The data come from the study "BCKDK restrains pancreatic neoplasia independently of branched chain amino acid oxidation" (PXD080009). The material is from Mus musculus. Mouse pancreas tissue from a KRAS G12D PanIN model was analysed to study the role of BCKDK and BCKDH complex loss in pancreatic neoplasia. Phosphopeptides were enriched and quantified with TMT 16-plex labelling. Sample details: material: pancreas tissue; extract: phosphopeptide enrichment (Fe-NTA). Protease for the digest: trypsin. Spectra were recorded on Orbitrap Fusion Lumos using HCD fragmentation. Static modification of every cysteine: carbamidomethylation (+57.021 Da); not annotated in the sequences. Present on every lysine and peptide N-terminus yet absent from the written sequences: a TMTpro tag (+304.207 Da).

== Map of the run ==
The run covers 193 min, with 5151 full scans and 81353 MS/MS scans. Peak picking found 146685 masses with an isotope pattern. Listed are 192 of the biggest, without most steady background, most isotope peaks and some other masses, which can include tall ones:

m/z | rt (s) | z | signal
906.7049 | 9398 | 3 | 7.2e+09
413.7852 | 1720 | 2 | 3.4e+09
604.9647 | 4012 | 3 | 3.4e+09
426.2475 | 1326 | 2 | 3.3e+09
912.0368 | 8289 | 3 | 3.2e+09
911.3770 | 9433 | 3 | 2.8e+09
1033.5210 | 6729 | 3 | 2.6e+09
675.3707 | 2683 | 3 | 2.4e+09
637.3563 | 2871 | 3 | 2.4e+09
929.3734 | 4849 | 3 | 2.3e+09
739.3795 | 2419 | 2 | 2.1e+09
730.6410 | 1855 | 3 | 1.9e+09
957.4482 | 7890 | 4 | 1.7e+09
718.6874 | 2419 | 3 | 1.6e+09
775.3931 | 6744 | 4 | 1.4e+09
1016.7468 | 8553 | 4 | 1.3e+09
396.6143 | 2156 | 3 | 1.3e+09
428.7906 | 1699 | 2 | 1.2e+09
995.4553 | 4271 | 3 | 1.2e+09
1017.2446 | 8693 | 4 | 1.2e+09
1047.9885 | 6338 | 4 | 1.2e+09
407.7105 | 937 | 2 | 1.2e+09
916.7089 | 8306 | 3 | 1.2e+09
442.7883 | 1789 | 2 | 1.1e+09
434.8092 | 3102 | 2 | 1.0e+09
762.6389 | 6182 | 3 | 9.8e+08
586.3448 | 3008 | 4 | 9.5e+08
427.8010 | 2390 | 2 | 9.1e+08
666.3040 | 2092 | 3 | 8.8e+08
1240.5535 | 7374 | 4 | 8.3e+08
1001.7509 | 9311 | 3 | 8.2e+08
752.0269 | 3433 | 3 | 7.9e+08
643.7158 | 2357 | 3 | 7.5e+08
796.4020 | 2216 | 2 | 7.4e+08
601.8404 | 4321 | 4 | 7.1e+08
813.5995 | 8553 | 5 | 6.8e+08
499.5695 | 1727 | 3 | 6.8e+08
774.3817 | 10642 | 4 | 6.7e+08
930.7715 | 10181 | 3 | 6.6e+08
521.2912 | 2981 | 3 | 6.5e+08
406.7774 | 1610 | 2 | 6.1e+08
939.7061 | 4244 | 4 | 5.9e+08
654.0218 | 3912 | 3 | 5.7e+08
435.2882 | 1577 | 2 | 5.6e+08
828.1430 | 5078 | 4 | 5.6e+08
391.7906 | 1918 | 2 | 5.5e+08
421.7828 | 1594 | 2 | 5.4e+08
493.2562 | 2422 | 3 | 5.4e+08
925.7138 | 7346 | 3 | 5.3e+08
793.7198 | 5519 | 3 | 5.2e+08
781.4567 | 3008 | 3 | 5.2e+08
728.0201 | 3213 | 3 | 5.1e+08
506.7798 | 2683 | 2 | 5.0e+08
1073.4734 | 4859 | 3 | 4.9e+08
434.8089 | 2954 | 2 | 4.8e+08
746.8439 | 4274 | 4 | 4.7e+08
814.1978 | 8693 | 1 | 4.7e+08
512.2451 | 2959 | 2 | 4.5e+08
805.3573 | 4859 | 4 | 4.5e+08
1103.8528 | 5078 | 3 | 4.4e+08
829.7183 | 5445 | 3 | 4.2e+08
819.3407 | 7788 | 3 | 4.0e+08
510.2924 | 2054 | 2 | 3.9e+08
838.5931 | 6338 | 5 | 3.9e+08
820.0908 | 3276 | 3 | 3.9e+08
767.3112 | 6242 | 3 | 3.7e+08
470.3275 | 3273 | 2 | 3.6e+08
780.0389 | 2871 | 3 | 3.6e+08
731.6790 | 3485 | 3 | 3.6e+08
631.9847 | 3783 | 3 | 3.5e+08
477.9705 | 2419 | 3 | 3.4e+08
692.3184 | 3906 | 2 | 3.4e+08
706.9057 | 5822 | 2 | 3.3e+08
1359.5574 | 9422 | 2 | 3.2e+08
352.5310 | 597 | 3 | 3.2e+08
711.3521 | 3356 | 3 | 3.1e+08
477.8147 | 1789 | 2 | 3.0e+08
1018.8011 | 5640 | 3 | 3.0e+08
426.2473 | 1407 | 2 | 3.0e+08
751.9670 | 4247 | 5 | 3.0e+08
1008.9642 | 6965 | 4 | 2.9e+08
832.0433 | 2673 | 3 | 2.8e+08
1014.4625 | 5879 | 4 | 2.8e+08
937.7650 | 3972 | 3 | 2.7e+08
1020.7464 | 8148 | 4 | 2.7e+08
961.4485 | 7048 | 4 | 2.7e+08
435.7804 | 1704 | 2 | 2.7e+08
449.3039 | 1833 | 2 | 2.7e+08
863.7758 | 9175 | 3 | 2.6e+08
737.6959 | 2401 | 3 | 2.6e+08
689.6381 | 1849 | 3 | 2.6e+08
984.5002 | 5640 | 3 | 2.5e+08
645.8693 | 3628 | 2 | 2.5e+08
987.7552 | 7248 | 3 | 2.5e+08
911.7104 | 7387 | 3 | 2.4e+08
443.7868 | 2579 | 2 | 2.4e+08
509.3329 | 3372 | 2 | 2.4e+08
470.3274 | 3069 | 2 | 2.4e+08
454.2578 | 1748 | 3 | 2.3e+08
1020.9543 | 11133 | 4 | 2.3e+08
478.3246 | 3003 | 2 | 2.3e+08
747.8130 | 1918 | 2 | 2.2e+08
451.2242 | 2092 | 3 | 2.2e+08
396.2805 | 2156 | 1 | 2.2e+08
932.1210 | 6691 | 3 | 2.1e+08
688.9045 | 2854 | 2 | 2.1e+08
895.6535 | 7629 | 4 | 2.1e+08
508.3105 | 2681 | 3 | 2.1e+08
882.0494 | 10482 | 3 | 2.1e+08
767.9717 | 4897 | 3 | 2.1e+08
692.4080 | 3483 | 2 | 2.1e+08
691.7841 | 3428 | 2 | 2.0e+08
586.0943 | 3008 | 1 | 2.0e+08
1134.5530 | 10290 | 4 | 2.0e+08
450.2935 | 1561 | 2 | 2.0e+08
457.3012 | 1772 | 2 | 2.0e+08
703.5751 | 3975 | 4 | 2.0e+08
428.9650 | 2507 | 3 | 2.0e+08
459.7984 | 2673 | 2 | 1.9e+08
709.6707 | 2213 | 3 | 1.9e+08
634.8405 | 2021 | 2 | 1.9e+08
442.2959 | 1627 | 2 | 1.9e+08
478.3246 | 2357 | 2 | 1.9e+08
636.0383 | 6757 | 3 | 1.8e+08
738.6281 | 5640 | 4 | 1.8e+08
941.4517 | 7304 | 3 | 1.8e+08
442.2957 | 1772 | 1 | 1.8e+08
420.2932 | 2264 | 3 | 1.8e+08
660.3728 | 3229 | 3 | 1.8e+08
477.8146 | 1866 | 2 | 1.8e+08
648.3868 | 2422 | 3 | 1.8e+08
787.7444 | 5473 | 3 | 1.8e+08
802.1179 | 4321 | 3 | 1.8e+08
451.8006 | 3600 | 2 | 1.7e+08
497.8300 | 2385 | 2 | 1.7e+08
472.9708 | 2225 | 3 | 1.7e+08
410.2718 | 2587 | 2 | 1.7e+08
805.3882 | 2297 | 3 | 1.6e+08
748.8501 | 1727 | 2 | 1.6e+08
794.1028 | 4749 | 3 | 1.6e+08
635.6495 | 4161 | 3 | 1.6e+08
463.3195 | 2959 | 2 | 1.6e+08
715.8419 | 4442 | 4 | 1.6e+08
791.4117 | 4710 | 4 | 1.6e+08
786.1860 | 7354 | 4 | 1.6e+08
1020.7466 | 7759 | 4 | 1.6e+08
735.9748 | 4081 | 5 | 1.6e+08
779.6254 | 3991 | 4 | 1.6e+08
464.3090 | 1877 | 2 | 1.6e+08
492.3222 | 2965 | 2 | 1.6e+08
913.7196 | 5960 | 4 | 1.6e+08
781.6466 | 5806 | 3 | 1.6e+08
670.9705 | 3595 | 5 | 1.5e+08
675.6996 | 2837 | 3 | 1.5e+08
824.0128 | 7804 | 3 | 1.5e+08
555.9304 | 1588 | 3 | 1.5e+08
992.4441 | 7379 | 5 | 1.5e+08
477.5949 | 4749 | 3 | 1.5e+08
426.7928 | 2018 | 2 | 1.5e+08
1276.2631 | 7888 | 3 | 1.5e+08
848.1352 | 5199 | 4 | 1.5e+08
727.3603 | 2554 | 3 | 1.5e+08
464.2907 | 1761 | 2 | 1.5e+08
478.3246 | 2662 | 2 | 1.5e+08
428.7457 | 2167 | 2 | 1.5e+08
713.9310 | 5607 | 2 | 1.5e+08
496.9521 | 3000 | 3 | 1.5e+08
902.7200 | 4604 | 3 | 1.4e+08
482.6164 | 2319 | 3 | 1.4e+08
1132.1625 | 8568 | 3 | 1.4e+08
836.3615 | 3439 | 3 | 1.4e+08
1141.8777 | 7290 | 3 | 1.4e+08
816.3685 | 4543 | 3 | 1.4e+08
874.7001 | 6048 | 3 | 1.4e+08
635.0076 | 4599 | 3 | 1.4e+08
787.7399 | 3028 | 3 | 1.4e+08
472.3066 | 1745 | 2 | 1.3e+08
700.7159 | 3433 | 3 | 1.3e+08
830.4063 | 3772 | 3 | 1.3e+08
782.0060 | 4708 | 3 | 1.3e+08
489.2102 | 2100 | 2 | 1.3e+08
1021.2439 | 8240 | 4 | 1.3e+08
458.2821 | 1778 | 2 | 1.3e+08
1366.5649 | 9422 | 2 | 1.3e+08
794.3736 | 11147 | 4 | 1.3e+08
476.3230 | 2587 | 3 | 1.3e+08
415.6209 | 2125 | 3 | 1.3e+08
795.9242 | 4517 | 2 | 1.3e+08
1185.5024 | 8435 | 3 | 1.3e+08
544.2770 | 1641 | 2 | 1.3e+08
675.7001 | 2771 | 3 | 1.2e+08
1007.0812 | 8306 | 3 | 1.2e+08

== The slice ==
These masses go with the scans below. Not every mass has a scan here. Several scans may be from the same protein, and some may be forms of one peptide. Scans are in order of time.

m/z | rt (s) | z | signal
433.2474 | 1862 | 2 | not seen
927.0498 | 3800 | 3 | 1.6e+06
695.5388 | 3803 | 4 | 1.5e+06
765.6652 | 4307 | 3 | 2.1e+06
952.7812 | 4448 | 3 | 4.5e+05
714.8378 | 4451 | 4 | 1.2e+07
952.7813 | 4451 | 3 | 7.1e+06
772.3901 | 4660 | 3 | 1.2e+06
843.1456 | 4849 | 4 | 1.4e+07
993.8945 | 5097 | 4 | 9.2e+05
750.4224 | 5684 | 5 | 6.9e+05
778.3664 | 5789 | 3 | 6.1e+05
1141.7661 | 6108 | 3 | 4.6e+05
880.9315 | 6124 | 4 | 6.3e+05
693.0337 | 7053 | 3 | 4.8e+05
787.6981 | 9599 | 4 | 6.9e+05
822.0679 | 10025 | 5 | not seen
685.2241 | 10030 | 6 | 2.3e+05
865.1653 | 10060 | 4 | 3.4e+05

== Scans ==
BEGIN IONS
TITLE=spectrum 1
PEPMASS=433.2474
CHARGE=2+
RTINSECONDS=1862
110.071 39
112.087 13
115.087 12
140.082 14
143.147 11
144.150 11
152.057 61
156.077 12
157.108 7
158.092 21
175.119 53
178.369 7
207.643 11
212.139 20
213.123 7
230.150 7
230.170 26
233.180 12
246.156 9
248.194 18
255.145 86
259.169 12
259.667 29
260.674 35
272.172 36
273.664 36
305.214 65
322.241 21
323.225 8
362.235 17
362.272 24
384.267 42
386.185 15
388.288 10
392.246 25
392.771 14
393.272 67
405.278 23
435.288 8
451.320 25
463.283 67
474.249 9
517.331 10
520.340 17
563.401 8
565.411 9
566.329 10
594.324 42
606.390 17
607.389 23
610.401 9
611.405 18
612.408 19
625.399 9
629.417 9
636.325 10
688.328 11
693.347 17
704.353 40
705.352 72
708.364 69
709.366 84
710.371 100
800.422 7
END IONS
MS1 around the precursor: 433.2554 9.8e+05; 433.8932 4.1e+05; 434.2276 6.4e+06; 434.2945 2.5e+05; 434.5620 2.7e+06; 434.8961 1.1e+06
Annotation: none made
Sequence: none found

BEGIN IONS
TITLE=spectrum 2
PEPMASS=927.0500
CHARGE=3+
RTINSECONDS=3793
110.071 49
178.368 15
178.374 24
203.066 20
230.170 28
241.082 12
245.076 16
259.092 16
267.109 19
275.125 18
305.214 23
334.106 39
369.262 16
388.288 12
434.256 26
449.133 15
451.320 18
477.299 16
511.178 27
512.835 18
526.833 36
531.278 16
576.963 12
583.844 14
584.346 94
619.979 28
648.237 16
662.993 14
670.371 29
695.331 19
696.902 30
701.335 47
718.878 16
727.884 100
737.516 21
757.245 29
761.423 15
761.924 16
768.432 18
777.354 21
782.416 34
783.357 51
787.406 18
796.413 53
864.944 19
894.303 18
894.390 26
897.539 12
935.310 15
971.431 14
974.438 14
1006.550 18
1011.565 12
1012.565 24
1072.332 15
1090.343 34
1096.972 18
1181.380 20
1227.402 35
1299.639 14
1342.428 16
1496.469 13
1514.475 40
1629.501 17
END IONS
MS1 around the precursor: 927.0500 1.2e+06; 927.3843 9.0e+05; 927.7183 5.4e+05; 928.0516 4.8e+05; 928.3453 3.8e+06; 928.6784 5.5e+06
Annotation: 434.26 b(1) +E | 477.30 b(3)^2 +SK | 526.83 b(4)^2 +V | 584.35 b(5)^2 +N(+0.98) | 670.37 b(7)^2 +GD | 727.88 b(8)^2 +D | 796.41 b(9)^2 +H | 864.94 b(10)^2 +H | 203.07 y(2)-98 | 334.11 y(3)-98 | 449.13 y(4)-98 | 1090.34 y(9)-98 | 1227.40 y(10)-98 | 1342.43 y(11)-98 | 1514.48 y(13)-98 | 1629.50 y(14)-98 | 718.88 b(8)-18^2 | 787.41 b(9)-18^2 | 894.39 precursor-98^3 | 241.08 internal EE-18 | 245.08 internal ED | 259.09 internal EE | 267.11 internal HE | 275.13 internal HH | 511.18 internal HEED | 110.07 H immonium | 305.21 tag ion
Sequence: ESKVN(+0.98)GDDHHEEDMDMS(+79.97)D
Conf.: probable

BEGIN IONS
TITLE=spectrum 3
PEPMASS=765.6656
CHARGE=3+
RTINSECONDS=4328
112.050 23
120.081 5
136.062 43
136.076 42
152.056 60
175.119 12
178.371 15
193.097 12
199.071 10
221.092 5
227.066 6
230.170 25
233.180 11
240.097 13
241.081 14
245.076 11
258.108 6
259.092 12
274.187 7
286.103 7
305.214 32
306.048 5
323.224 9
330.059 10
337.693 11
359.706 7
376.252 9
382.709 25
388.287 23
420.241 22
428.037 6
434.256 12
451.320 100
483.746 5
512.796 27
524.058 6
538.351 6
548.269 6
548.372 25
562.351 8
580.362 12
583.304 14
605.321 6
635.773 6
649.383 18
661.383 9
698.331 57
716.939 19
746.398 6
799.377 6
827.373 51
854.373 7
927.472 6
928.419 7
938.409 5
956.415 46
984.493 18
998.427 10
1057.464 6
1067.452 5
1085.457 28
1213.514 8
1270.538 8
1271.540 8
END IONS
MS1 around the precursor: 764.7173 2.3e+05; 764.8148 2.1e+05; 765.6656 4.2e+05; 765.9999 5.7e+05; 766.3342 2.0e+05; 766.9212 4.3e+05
Annotation: 451.32 y(1) +K | 580.36 y(2) +E | 420.24 b(1) +D | 583.30 b(2) +Y | 698.33 b(3) +D | 827.37 b(4) +E | 956.42 b(5) +E | 1085.46 b(6) +E | 1213.51 b(7) +Q | 1270.54 b(8) +G | 562.35 y(2)-18 | 649.38 y(3)-98 | 382.71 y(4)-98^2 | 927.47 y(5)-98 | 984.49 y(6)-98 | 938.41 b(5)-18 | 1067.45 b(6)-18 | 799.38 a(4) | 928.42 a(5) | 1057.46 a(6) | 193.10 internal GY-28 | 221.09 internal GY | 227.07 internal DE-18 | 240.10 internal EQ-18 | 241.08 internal EE-18 | 245.08 internal DE | 258.11 internal EQ | 259.09 internal EE | 136.08 Y immonium | 305.21 tag ion | 1271.54 b(8) M+1
Sequence: DYDEEEQGYDS(+79.97)EK
Conf.: secure

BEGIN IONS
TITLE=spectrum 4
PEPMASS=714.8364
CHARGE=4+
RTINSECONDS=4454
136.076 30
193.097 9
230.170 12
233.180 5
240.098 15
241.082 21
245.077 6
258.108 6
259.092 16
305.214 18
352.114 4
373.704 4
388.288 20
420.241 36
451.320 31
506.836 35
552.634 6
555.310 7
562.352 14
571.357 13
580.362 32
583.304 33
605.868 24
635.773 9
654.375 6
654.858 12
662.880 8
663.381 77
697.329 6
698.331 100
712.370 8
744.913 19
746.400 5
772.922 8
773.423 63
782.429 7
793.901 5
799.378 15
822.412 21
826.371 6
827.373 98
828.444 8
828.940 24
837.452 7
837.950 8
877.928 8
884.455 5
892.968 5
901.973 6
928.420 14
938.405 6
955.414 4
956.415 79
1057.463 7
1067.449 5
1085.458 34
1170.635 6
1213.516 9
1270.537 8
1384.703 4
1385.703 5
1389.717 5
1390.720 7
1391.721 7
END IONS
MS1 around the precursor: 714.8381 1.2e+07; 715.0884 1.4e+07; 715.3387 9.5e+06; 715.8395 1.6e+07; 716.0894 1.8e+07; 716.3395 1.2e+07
Relative to scan 3, the neutral mass is about 561.34 Da heavier. Shared peaks include scan 3's b(3), b(4), b(5), b(6), b(7), b(8), y(1) and y(2).
Annotation: 451.32 y(1) +K | 580.36 y(2) +E | 506.84 y(3)^2 +K | 571.36 y(4)^2 +E | 654.86 y(5)^2 +S(+79.97) | 712.37 y(6)^2 +D | 793.90 y(7)^2 +Y | 822.41 y(8)^2 +G | 420.24 b(1) +D | 583.30 b(2) +Y | 698.33 b(3) +D | 827.37 b(4) +E | 956.42 b(5) +E | 1085.46 b(6) +E | 1213.52 b(7) +Q | 1270.54 b(8) +G | 562.35 y(2)-18 | 605.87 y(5)-98^2 | 663.38 y(6)-98^2 | 744.91 y(7)-98^2 | 773.42 y(8)-98^2 | 837.45 y(9)-98^2 | 877.93 y(9)-17^2 | 901.97 y(10)-98^2 | 938.41 b(5)-18 | 1067.45 b(6)-18 | 555.31 a(2) | 799.38 a(4) | 928.42 a(5) | 1057.46 a(6) | 240.10 internal EQ-18 | 241.08 internal EE-18 | 245.08 internal DE | 258.11 internal EQ | 259.09 internal EE | 136.08 Y immonium | 305.21 tag ion | 837.95 y(9)-98^2 M+1
Sequence: DYDEEEQGYDS(+79.97)EKEK
Conf.: secure

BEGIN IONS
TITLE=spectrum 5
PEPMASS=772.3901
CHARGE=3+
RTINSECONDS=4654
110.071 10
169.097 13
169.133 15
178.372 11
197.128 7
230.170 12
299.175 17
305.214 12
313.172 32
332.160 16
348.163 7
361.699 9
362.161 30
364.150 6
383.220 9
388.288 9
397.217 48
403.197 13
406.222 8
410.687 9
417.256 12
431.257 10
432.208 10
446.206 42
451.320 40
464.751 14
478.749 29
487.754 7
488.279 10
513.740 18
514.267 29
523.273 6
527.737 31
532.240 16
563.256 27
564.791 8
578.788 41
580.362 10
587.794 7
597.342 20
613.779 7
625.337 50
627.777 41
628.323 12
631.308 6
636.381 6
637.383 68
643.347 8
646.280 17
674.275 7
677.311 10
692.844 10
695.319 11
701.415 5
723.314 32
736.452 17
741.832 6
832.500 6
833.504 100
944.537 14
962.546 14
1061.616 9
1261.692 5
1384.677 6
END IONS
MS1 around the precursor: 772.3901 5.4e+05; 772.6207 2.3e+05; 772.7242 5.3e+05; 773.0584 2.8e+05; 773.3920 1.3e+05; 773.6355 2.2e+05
Annotation: 451.32 y(1) +K | 580.36 y(2) +E | 637.38 y(3) +G | 736.45 y(4) +V | 833.50 y(5) +P | 417.26 y(5)^2 | 962.55 y(6) +E | 1061.62 y(7) +V | 1261.69 y(9) +AE | 723.31 b(4) | 362.16 b(4)^2 | 410.69 b(5)^2 +P | 446.21 b(6)^2 +A | 527.74 b(7)^2 +Y | 563.26 b(8)^2 +A | 627.78 b(9)^2 +E | 677.31 b(10)^2 +V | 741.83 b(11)^2 +E | 944.54 y(6)-18 | 431.26 b(2)-98 | 488.28 b(3)-98 | 625.34 b(4)-98 | 313.17 b(4)-98^2 | 361.70 b(5)-98^2 | 397.22 b(6)-98^2 | 478.75 b(7)-98^2 | 514.27 b(8)-98^2 | 578.79 b(9)-98^2 | 628.32 b(10)-98^2 | 1384.68 b(11)-98 | 692.84 b(11)-98^2 | 695.32 a(4) | 169.10 internal PA | 169.13 internal PV-28 | 197.13 internal PV | 332.16 internal PAY | 364.15 internal YAE | 403.20 internal PAYA | 532.24 internal PAYAE | 631.31 internal PAYAEV | 110.07 H immonium | 305.21 tag ion
Sequence: GS(+79.97)GHPAYAEVEPVGEK
Conf.: secure

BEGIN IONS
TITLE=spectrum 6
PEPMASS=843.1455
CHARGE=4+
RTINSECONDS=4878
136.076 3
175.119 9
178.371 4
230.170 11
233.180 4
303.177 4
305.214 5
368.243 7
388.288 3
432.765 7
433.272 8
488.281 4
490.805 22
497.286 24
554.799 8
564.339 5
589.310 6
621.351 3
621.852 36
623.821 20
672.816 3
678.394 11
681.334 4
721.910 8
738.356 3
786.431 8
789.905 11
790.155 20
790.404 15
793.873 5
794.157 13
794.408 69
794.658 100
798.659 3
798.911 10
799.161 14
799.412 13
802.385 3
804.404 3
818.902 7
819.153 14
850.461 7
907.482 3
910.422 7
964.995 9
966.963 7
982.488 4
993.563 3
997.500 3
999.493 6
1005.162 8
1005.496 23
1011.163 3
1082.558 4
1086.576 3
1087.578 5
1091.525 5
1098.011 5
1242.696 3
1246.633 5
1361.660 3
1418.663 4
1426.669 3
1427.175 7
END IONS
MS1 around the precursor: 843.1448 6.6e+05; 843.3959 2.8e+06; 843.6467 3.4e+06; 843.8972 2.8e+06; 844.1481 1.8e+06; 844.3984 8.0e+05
Annotation: none made
Sequence: none found

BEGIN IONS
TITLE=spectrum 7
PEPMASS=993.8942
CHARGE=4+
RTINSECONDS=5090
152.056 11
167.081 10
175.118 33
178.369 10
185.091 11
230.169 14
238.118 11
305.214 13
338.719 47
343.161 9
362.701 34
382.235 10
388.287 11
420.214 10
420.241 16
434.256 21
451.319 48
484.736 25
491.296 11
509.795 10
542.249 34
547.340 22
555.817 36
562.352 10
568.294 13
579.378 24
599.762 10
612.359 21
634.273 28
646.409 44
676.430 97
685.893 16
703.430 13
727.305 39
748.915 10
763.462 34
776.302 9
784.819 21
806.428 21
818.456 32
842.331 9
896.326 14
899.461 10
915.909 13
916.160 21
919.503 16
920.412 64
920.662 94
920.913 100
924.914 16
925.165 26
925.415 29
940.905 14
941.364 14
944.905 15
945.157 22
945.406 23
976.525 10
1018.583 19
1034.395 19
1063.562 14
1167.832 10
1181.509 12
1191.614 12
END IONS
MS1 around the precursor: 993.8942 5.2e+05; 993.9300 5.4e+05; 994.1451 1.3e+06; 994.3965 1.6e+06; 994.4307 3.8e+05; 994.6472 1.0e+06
Annotation: 175.12 y(1) +R | 568.29 y(5) | 362.70 y(6)^2 +R | 420.21 y(7)^2 +D | 484.74 y(8)^2 +E | 542.25 y(9)^2 +D | 599.76 y(10)^2 +D | 420.24 b(1) +D | 491.30 b(3)^2 +KE | 555.82 b(4)^2 +E | 612.36 b(5)^2 +I | 685.89 b(6)^2 +F | 634.27 y(11)-98^2 | 727.31 y(13)-98^2 | 784.82 y(14)-98^2 | 842.33 y(15)-98^2 | 748.92 b(8)-98^2 | 806.43 b(9)-98^2 | 899.46 b(11)-98^2 | 305.21 tag ion
Sequence: DKEEIFGS(+79.97)DADS(+79.97)EDDADS(+79.97)DDEDRGQAHR
Conf.: probable

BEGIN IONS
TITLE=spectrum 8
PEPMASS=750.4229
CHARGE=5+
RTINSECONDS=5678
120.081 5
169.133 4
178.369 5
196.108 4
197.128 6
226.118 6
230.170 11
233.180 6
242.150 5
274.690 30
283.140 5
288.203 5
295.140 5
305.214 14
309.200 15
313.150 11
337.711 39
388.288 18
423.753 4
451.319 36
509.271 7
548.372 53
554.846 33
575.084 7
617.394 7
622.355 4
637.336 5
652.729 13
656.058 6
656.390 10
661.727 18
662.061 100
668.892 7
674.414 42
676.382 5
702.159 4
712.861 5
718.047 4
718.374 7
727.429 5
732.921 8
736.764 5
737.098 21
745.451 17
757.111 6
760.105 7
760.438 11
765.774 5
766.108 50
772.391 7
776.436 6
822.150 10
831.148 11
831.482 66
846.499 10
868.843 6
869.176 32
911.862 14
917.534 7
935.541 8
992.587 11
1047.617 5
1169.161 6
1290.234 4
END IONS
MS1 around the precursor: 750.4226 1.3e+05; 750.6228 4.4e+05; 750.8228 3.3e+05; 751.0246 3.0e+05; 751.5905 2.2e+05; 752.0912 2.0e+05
Annotation: 451.32 y(1) +K | 548.37 y(2) +P | 274.69 y(2)^2 | 772.39 y(4) +GS(+79.97) | 676.38 b(3) +ELE | 554.85 b(4)^2 +K | 668.89 b(6)^2 +PM | 732.92 b(7)^2 +Q | 776.44 b(8)^2 +S | 992.59 b(9)^2 +K | 662.06 b(9)^3 | 737.10 b(11)^3 +PQ | 766.11 b(12)^3 +S | 831.48 b(14)^3 +PV | 869.18 b(15)^3 +I | 911.86 b(16)^3 +Q | 935.54 b(17)^3 +A | 617.39 y(3)-98 | 309.20 y(3)-98^2 | 674.41 y(4)-98 | 337.71 y(4)-98^2 | 745.45 y(5)-98 | 846.50 y(6)-98 | 423.75 y(6)-98^2 | 917.53 y(7)-98 | 718.37 y(11)-17^2 | 169.13 internal PV-28 | 197.13 internal PV | 226.12 internal PQ | 242.15 internal IQ | 295.14 internal PQS-18 | 313.15 internal PQS | 509.27 internal PQSPV | 622.36 internal PQSPVI | 305.21 tag ion
Sequence: ELEKPMQSKPQSPVIQATAGS(+79.97)PK
Conf.: secure

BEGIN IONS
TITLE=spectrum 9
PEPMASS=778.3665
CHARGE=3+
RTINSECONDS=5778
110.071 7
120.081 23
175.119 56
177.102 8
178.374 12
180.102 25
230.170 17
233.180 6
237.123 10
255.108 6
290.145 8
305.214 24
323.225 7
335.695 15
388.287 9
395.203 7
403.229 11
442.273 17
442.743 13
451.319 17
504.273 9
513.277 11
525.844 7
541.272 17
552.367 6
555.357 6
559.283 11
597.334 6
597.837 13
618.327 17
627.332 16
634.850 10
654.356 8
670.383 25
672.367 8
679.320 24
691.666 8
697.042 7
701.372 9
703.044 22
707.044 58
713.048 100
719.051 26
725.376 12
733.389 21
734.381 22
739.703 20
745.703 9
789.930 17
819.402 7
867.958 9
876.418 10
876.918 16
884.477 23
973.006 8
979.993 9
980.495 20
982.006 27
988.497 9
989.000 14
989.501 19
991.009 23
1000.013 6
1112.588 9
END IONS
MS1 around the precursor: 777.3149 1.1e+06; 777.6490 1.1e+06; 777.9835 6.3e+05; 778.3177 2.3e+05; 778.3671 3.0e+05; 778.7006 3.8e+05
Annotation: 175.12 y(1) +R | 290.15 y(2) +D | 403.23 y(3) +I | 442.27 b(1) +H | 555.36 b(2) +L | 670.38 b(3) +D | 335.70 b(3)^2 | 884.48 b(5) +VD | 442.74 b(5)^2 | 1112.59 b(7) +LD | 634.85 b(8)^2 +R | 559.28 y(5)-98 | 672.37 y(6)-98 | 733.39 b(10)-98^2 | 789.93 b(11)-98^2 | 745.70 precursor-98^3 | 513.28 internal LDRQ | 110.07 H immonium | 305.21 tag ion
Sequence: HLDVDLDRQS(+79.97)LSS(+79.97)IDR
Conf.: uncertain
Other contenders: HLDVDLDRQS(+79.97)LS(+79.97)SIDR, uncertain
The peaks do not settle the modification site.

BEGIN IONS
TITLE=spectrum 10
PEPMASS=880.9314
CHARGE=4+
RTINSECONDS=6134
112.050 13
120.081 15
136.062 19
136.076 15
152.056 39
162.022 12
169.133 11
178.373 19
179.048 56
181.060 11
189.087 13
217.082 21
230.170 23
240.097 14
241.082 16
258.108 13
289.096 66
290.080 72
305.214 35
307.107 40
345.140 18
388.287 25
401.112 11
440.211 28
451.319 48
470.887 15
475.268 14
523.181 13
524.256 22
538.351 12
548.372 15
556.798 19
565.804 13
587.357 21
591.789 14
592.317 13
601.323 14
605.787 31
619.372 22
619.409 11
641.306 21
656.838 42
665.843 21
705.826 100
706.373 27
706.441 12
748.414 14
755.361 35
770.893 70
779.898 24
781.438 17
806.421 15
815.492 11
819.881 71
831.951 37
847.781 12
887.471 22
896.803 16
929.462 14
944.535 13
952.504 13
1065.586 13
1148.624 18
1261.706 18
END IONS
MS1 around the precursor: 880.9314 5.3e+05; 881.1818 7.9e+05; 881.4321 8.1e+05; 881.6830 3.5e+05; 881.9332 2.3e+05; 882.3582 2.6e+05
Annotation: 179.05 y(1) +C | 307.11 y(2) +Q | 523.18 y(4) +SE | 440.21 b(5)^2 | 524.26 b(7)^2 +PA | 605.79 b(8)^2 +Y | 641.31 b(9)^2 +A | 705.83 b(10)^2 +E | 470.89 b(10)^3 | 755.36 b(11)^2 +V | 819.88 b(12)^2 +E | 929.46 b(20)^3 | 289.10 y(2)-18 | 290.08 y(2)-17 | 587.36 b(3)-98 | 781.44 b(5)-98 | 475.27 b(7)-98^2 | 556.80 b(8)-98^2 | 592.32 b(9)-98^2 | 656.84 b(10)-98^2 | 706.37 b(11)-98^2 | 770.89 b(12)-98^2 | 189.09 internal SE-28 | 217.08 internal SE | 240.10 internal EQ-18 | 258.11 internal EQ | 345.14 internal SEQ | 619.37 internal GEK | 748.41 internal GEKE | 815.49 internal PVGEK | 944.54 internal PVGEKE | 120.08 F immonium | 136.08 Y immonium | 305.21 tag ion
Sequence: RGS(+79.97)GHPAYAEVEPVGEKEGFIVSEQC
Conf.: probable

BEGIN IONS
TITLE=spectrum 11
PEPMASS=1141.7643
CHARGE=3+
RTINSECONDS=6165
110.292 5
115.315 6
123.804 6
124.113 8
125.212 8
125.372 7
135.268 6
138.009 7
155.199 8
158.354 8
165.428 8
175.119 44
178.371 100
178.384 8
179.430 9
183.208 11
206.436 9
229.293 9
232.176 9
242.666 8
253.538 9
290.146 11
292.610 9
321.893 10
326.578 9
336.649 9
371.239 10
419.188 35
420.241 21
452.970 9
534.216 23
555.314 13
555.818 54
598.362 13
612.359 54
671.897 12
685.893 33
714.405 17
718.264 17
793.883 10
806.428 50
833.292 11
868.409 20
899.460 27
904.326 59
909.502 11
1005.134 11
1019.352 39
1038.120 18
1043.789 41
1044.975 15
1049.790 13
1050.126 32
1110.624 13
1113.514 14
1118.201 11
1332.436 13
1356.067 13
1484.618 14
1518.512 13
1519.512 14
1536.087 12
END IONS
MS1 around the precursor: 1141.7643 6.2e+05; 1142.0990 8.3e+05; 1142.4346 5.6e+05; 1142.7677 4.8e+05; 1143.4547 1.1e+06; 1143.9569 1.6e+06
Against scan 7, the neutral mass is about 549.28 Da lighter. The peaks in common include scan 7's b(1), b(4)^2, b(5)^2, b(6)^2 and y(1).
Annotation: 175.12 y(1) +R | 290.15 y(2) +D | 419.19 y(3) +E | 534.22 y(4) +D | 420.24 b(1) +D | 1110.62 b(4) +KEE | 555.82 b(4)^2 | 612.36 b(5)^2 +I | 685.89 b(6)^2 +F | 714.41 b(7)^2 +G | 718.26 y(6)-98 | 833.29 y(7)-98 | 904.33 y(8)-98 | 1019.35 y(9)-98 | 806.43 b(9)-98^2 | 899.46 b(11)-98^2
Sequence: DKEEIFGS(+79.97)DADS(+79.97)EDDADS(+79.97)DDEDR
Conf.: probable

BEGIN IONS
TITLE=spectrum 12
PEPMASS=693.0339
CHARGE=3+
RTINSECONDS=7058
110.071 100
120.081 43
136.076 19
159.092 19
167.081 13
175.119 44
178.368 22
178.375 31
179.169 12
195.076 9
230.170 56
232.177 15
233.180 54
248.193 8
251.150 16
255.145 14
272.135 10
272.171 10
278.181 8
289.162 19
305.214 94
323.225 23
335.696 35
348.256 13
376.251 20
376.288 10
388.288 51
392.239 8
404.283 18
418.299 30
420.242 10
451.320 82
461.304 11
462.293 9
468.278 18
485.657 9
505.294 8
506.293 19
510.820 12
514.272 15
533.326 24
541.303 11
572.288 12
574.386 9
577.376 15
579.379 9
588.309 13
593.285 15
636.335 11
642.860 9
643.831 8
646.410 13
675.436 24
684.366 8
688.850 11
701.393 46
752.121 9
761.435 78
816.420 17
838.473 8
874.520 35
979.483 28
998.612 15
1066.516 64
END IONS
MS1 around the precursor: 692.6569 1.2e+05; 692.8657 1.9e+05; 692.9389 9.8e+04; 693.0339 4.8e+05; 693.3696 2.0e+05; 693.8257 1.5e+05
Annotation: 175.12 y(1) +R | 289.16 y(2) +N | 588.31 y(5) +GIE | 701.39 y(6) +L | 816.42 y(7) +D | 979.48 y(8) +Y | 1066.52 y(9) +S | 404.28 b(1) +V | 533.33 b(2) +E | 646.41 b(3) +L | 761.44 b(4) +D | 874.52 b(5) +L | 506.29 b(6)^2 +H | 688.85 b(9)^2 +SYD | 272.14 y(2)-17 | 684.37 y(6)-17 | 593.29 y(10)-18^2 | 376.29 a(1) | 251.15 internal LH | 110.07 H immonium | 136.08 Y immonium | 305.21 tag ion
Sequence: VELDLHSYDLGIENR
Conf.: secure

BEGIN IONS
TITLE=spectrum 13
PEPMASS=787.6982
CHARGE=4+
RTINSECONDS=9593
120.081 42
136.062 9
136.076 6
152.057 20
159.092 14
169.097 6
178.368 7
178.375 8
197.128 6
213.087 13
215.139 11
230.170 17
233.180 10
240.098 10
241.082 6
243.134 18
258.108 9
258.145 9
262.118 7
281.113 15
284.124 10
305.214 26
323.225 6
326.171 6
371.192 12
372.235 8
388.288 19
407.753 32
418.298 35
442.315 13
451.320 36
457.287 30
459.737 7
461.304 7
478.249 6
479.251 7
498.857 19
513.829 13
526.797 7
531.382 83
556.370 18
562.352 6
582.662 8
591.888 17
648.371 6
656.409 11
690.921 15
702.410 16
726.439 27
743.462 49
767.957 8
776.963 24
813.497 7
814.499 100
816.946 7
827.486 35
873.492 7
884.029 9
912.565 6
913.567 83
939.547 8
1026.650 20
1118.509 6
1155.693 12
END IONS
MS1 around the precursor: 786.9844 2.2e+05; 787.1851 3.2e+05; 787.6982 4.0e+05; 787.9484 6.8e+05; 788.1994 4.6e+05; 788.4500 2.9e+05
Annotation: 451.32 y(1) +K | 442.32 y(2)^2 +K | 498.86 y(3)^2 +I | 556.37 y(4)^2 +D | 591.89 y(5)^2 +A | 656.41 y(6)^2 +E | 418.30 b(1) +L | 531.38 b(2) +L | 743.46 b(4) +PD | 814.50 b(5) +A | 913.57 b(6) +V | 1026.65 b(7) +L | 1155.69 b(8) +E | 690.92 y(7)-98^2 | 726.44 y(8)-98^2 | 776.96 y(9)-98^2 | 816.95 y(9)-18^2 | 827.49 y(10)-98^2 | 884.03 y(11)-98^2 | 197.13 internal LT-18 | 213.09 internal PD | 215.14 internal LT | 240.10 internal EQ-18 | 243.13 internal LE | 258.11 internal EQ | 284.12 internal PDA | 326.17 internal LPD | 371.19 internal LEQ | 305.21 tag ion
Sequence: LLPDAVLEQLTTAS(+79.97)EADIKK
Conf.: secure

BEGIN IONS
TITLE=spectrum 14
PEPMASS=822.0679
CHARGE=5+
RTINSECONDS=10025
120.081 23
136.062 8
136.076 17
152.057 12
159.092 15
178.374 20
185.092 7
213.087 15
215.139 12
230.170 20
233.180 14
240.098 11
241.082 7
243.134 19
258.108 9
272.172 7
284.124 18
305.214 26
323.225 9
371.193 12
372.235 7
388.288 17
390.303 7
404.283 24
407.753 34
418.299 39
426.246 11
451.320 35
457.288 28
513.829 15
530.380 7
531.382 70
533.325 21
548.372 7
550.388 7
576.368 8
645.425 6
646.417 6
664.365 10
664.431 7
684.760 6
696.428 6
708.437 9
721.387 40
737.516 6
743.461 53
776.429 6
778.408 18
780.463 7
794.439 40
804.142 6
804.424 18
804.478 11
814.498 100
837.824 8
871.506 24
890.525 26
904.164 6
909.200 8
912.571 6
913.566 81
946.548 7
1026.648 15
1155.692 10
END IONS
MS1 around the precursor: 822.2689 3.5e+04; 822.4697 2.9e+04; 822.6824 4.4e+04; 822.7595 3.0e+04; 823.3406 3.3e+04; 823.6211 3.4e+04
Relative to scan 13, this peptide measures about 958.54 Da heavier. The peaks in common include that scan's b(1), b(2), b(4), b(5), b(6), b(7), b(8) and y(1).
Annotation: 451.32 y(1) +K | 550.39 y(2) +V | 664.43 y(3) +N | 890.53 y(5) +PE | 904.16 y(16)^3 | 418.30 b(1) +L | 531.38 b(2) +L | 743.46 b(4) +PD | 814.50 b(5) +A | 913.57 b(6) +V | 1026.65 b(7) +L | 1155.69 b(8) +E | 646.42 y(3)-18 | 696.43 y(7)-98^2 | 912.57 y(8)-98^2 | 390.30 a(1) | 185.09 internal PD-28 | 213.09 internal PD | 215.14 internal LT | 240.10 internal EQ-18 | 243.13 internal LE | 258.11 internal EQ | 284.12 internal PDA | 371.19 internal LEQ | 305.21 tag ion
Sequence: LLPDAVLEQLTTASEADIKKS(+79.97)PENVK
Conf.: probable

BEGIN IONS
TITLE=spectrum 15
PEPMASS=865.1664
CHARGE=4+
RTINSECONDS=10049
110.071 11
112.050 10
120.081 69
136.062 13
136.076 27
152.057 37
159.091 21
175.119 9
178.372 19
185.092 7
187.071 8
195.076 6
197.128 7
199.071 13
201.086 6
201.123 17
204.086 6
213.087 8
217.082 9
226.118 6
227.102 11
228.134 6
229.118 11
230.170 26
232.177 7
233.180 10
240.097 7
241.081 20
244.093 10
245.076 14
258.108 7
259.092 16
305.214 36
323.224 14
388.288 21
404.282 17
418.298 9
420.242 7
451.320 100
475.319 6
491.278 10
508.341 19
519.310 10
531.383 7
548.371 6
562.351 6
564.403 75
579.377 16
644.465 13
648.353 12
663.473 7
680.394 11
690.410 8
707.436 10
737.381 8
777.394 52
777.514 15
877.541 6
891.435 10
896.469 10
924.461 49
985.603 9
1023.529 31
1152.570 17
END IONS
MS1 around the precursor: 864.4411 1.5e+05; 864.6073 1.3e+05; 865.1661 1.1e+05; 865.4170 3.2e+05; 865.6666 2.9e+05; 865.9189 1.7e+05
Annotation: 451.32 y(1) +K | 564.40 y(2) +L | 663.47 y(3) +V | 777.51 y(4) +N | 690.41 y(9)^2 | 404.28 b(1) +V | 519.31 b(2) +D | 648.35 b(3) +E | 777.39 b(4) +E | 924.46 b(5) +F | 1023.53 b(6) +V | 1152.57 b(7) +E | 896.47 a(5) | 201.12 internal VE-28 | 217.08 internal DE-28 | 228.13 internal LN | 229.12 internal VE | 241.08 internal EE-18 | 244.09 internal NE | 245.08 internal DE | 259.09 internal EE | 120.08 F immonium | 305.21 tag ion
Sequence: VDEEFVEEET(+79.97)DNEENFIDLNVLK
Conf.: secure

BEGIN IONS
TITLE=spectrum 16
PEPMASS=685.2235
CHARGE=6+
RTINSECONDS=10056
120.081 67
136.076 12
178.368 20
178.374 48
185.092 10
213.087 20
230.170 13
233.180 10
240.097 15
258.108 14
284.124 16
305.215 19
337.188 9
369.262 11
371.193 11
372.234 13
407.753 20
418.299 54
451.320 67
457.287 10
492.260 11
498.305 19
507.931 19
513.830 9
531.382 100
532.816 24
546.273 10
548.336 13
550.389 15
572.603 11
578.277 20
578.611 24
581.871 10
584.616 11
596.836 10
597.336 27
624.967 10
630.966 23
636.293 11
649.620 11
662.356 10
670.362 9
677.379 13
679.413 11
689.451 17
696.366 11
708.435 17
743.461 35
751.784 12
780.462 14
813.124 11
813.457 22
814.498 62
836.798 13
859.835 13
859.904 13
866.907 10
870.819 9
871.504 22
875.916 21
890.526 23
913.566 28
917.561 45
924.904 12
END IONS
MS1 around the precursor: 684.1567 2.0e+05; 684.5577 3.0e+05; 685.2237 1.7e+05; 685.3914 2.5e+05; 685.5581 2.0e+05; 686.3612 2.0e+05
Annotation: 451.32 y(1) +K | 550.39 y(2) +V | 890.53 y(5) +PEN | 813.12 y(13)^3 | 836.80 y(14)^3 +A | 418.30 b(1) +L | 531.38 b(2) +L | 743.46 b(4) +PD | 814.50 b(5) +A | 913.57 b(6) +V | 284.12 internal PDA | 371.19 internal LEQ | 305.22 tag ion | 813.46 y(13)^3 M+1
Sequence: LLPDAVLEQLTTASEADIKKS(+79.97)PENVK
Conf.: uncertain
Other contenders: LLPDAVLEQLTTAS(+79.97)EADIKKSPENVK, outside chance; LLPDAVLEQLT(+79.97)TASEADIKKSPENVK, outside chance; LLPDAVLEQLTT(+79.97)ASEADIKKSPENVK, outside chance
The peaks do not settle the modification site.

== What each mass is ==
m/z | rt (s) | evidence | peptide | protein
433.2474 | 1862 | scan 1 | not assigned | -
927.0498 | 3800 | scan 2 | ESKVN(+0.98)GDDHHEEDMDMS(+79.97)D | Srsf11
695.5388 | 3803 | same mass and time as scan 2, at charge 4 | ESKVN(+0.98)GDDHHEEDMDMS(+79.97)D | Srsf11
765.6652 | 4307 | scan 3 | DYDEEEQGYDS(+79.97)EK | Srsf11
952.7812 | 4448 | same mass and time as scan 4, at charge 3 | DYDEEEQGYDS(+79.97)EKEK | Srsf11
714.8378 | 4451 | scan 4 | DYDEEEQGYDS(+79.97)EKEK | Srsf11
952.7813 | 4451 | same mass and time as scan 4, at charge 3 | DYDEEEQGYDS(+79.97)EKEK | Srsf11
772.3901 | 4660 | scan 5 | GS(+79.97)GHPAYAEVEPVGEK | Plxdc2
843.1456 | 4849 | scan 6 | not assigned | -
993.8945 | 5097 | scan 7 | DKEEIFGS(+79.97)DADS(+79.97)EDDADS(+79.97)DDEDRGQAHR | Paf1
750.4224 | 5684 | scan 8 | ELEKPMQSKPQSPVIQATAGS(+79.97)PK | Arfgef2
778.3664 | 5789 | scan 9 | HLDVDLDRQS(+79.97)LSS(+79.97)IDR (site uncertain) | Arfgef2
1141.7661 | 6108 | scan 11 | DKEEIFGS(+79.97)DADS(+79.97)EDDADS(+79.97)DDEDR | Paf1
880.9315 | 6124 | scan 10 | RGS(+79.97)GHPAYAEVEPVGEKEGFIVSEQC | Plxdc2
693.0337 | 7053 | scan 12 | VELDLHSYDLGIENR | Idh1
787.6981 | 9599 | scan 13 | LLPDAVLEQLTTAS(+79.97)EADIKK | Nol7
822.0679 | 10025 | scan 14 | LLPDAVLEQLTTASEADIKKS(+79.97)PENVK | Nol7
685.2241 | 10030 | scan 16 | LLPDAVLEQLTTASEADIKKS(+79.97)PENVK (site uncertain) | Nol7
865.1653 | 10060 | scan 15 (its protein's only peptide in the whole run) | VDEEFVEEET(+79.97)DNEENFIDLNVLK | Ift57 (rests on one peptide)

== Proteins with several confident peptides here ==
- Scans 2, 3 and 4: 3 peptides of Serine and arginine-rich splicing factor 11 (Srsf11, E9Q6E5). These scans cover residues 452-466 and 494-511 of its 511 residues.
- Scans 5 and 10: 2 peptides of Plexin domain-containing protein 2 (Plxdc2, Q9DC11). These scans cover residues 505-530 of its 530 residues.
- Scans 7 and 11: 2 peptides of RNA polymerase II-associated factor 1 homolog (Paf1, Q8K2T8). These scans cover residues 449-476 of its 535 residues.
- Scans 8 and 9: 2 peptides of Brefeldin A-inhibited guanine nucleotide-exchange protein 2 (Arfgef2, A2A5R2). These scans cover residues 207-229 and 1509-1524 of its 1792 residues.
- Scans 13, 14 and 16: 2 peptides of U3 small nucleolar RNA-associated protein NOL7 (Nol7, Q9D7Z3). These scans cover residues 109-134 of its 254 residues.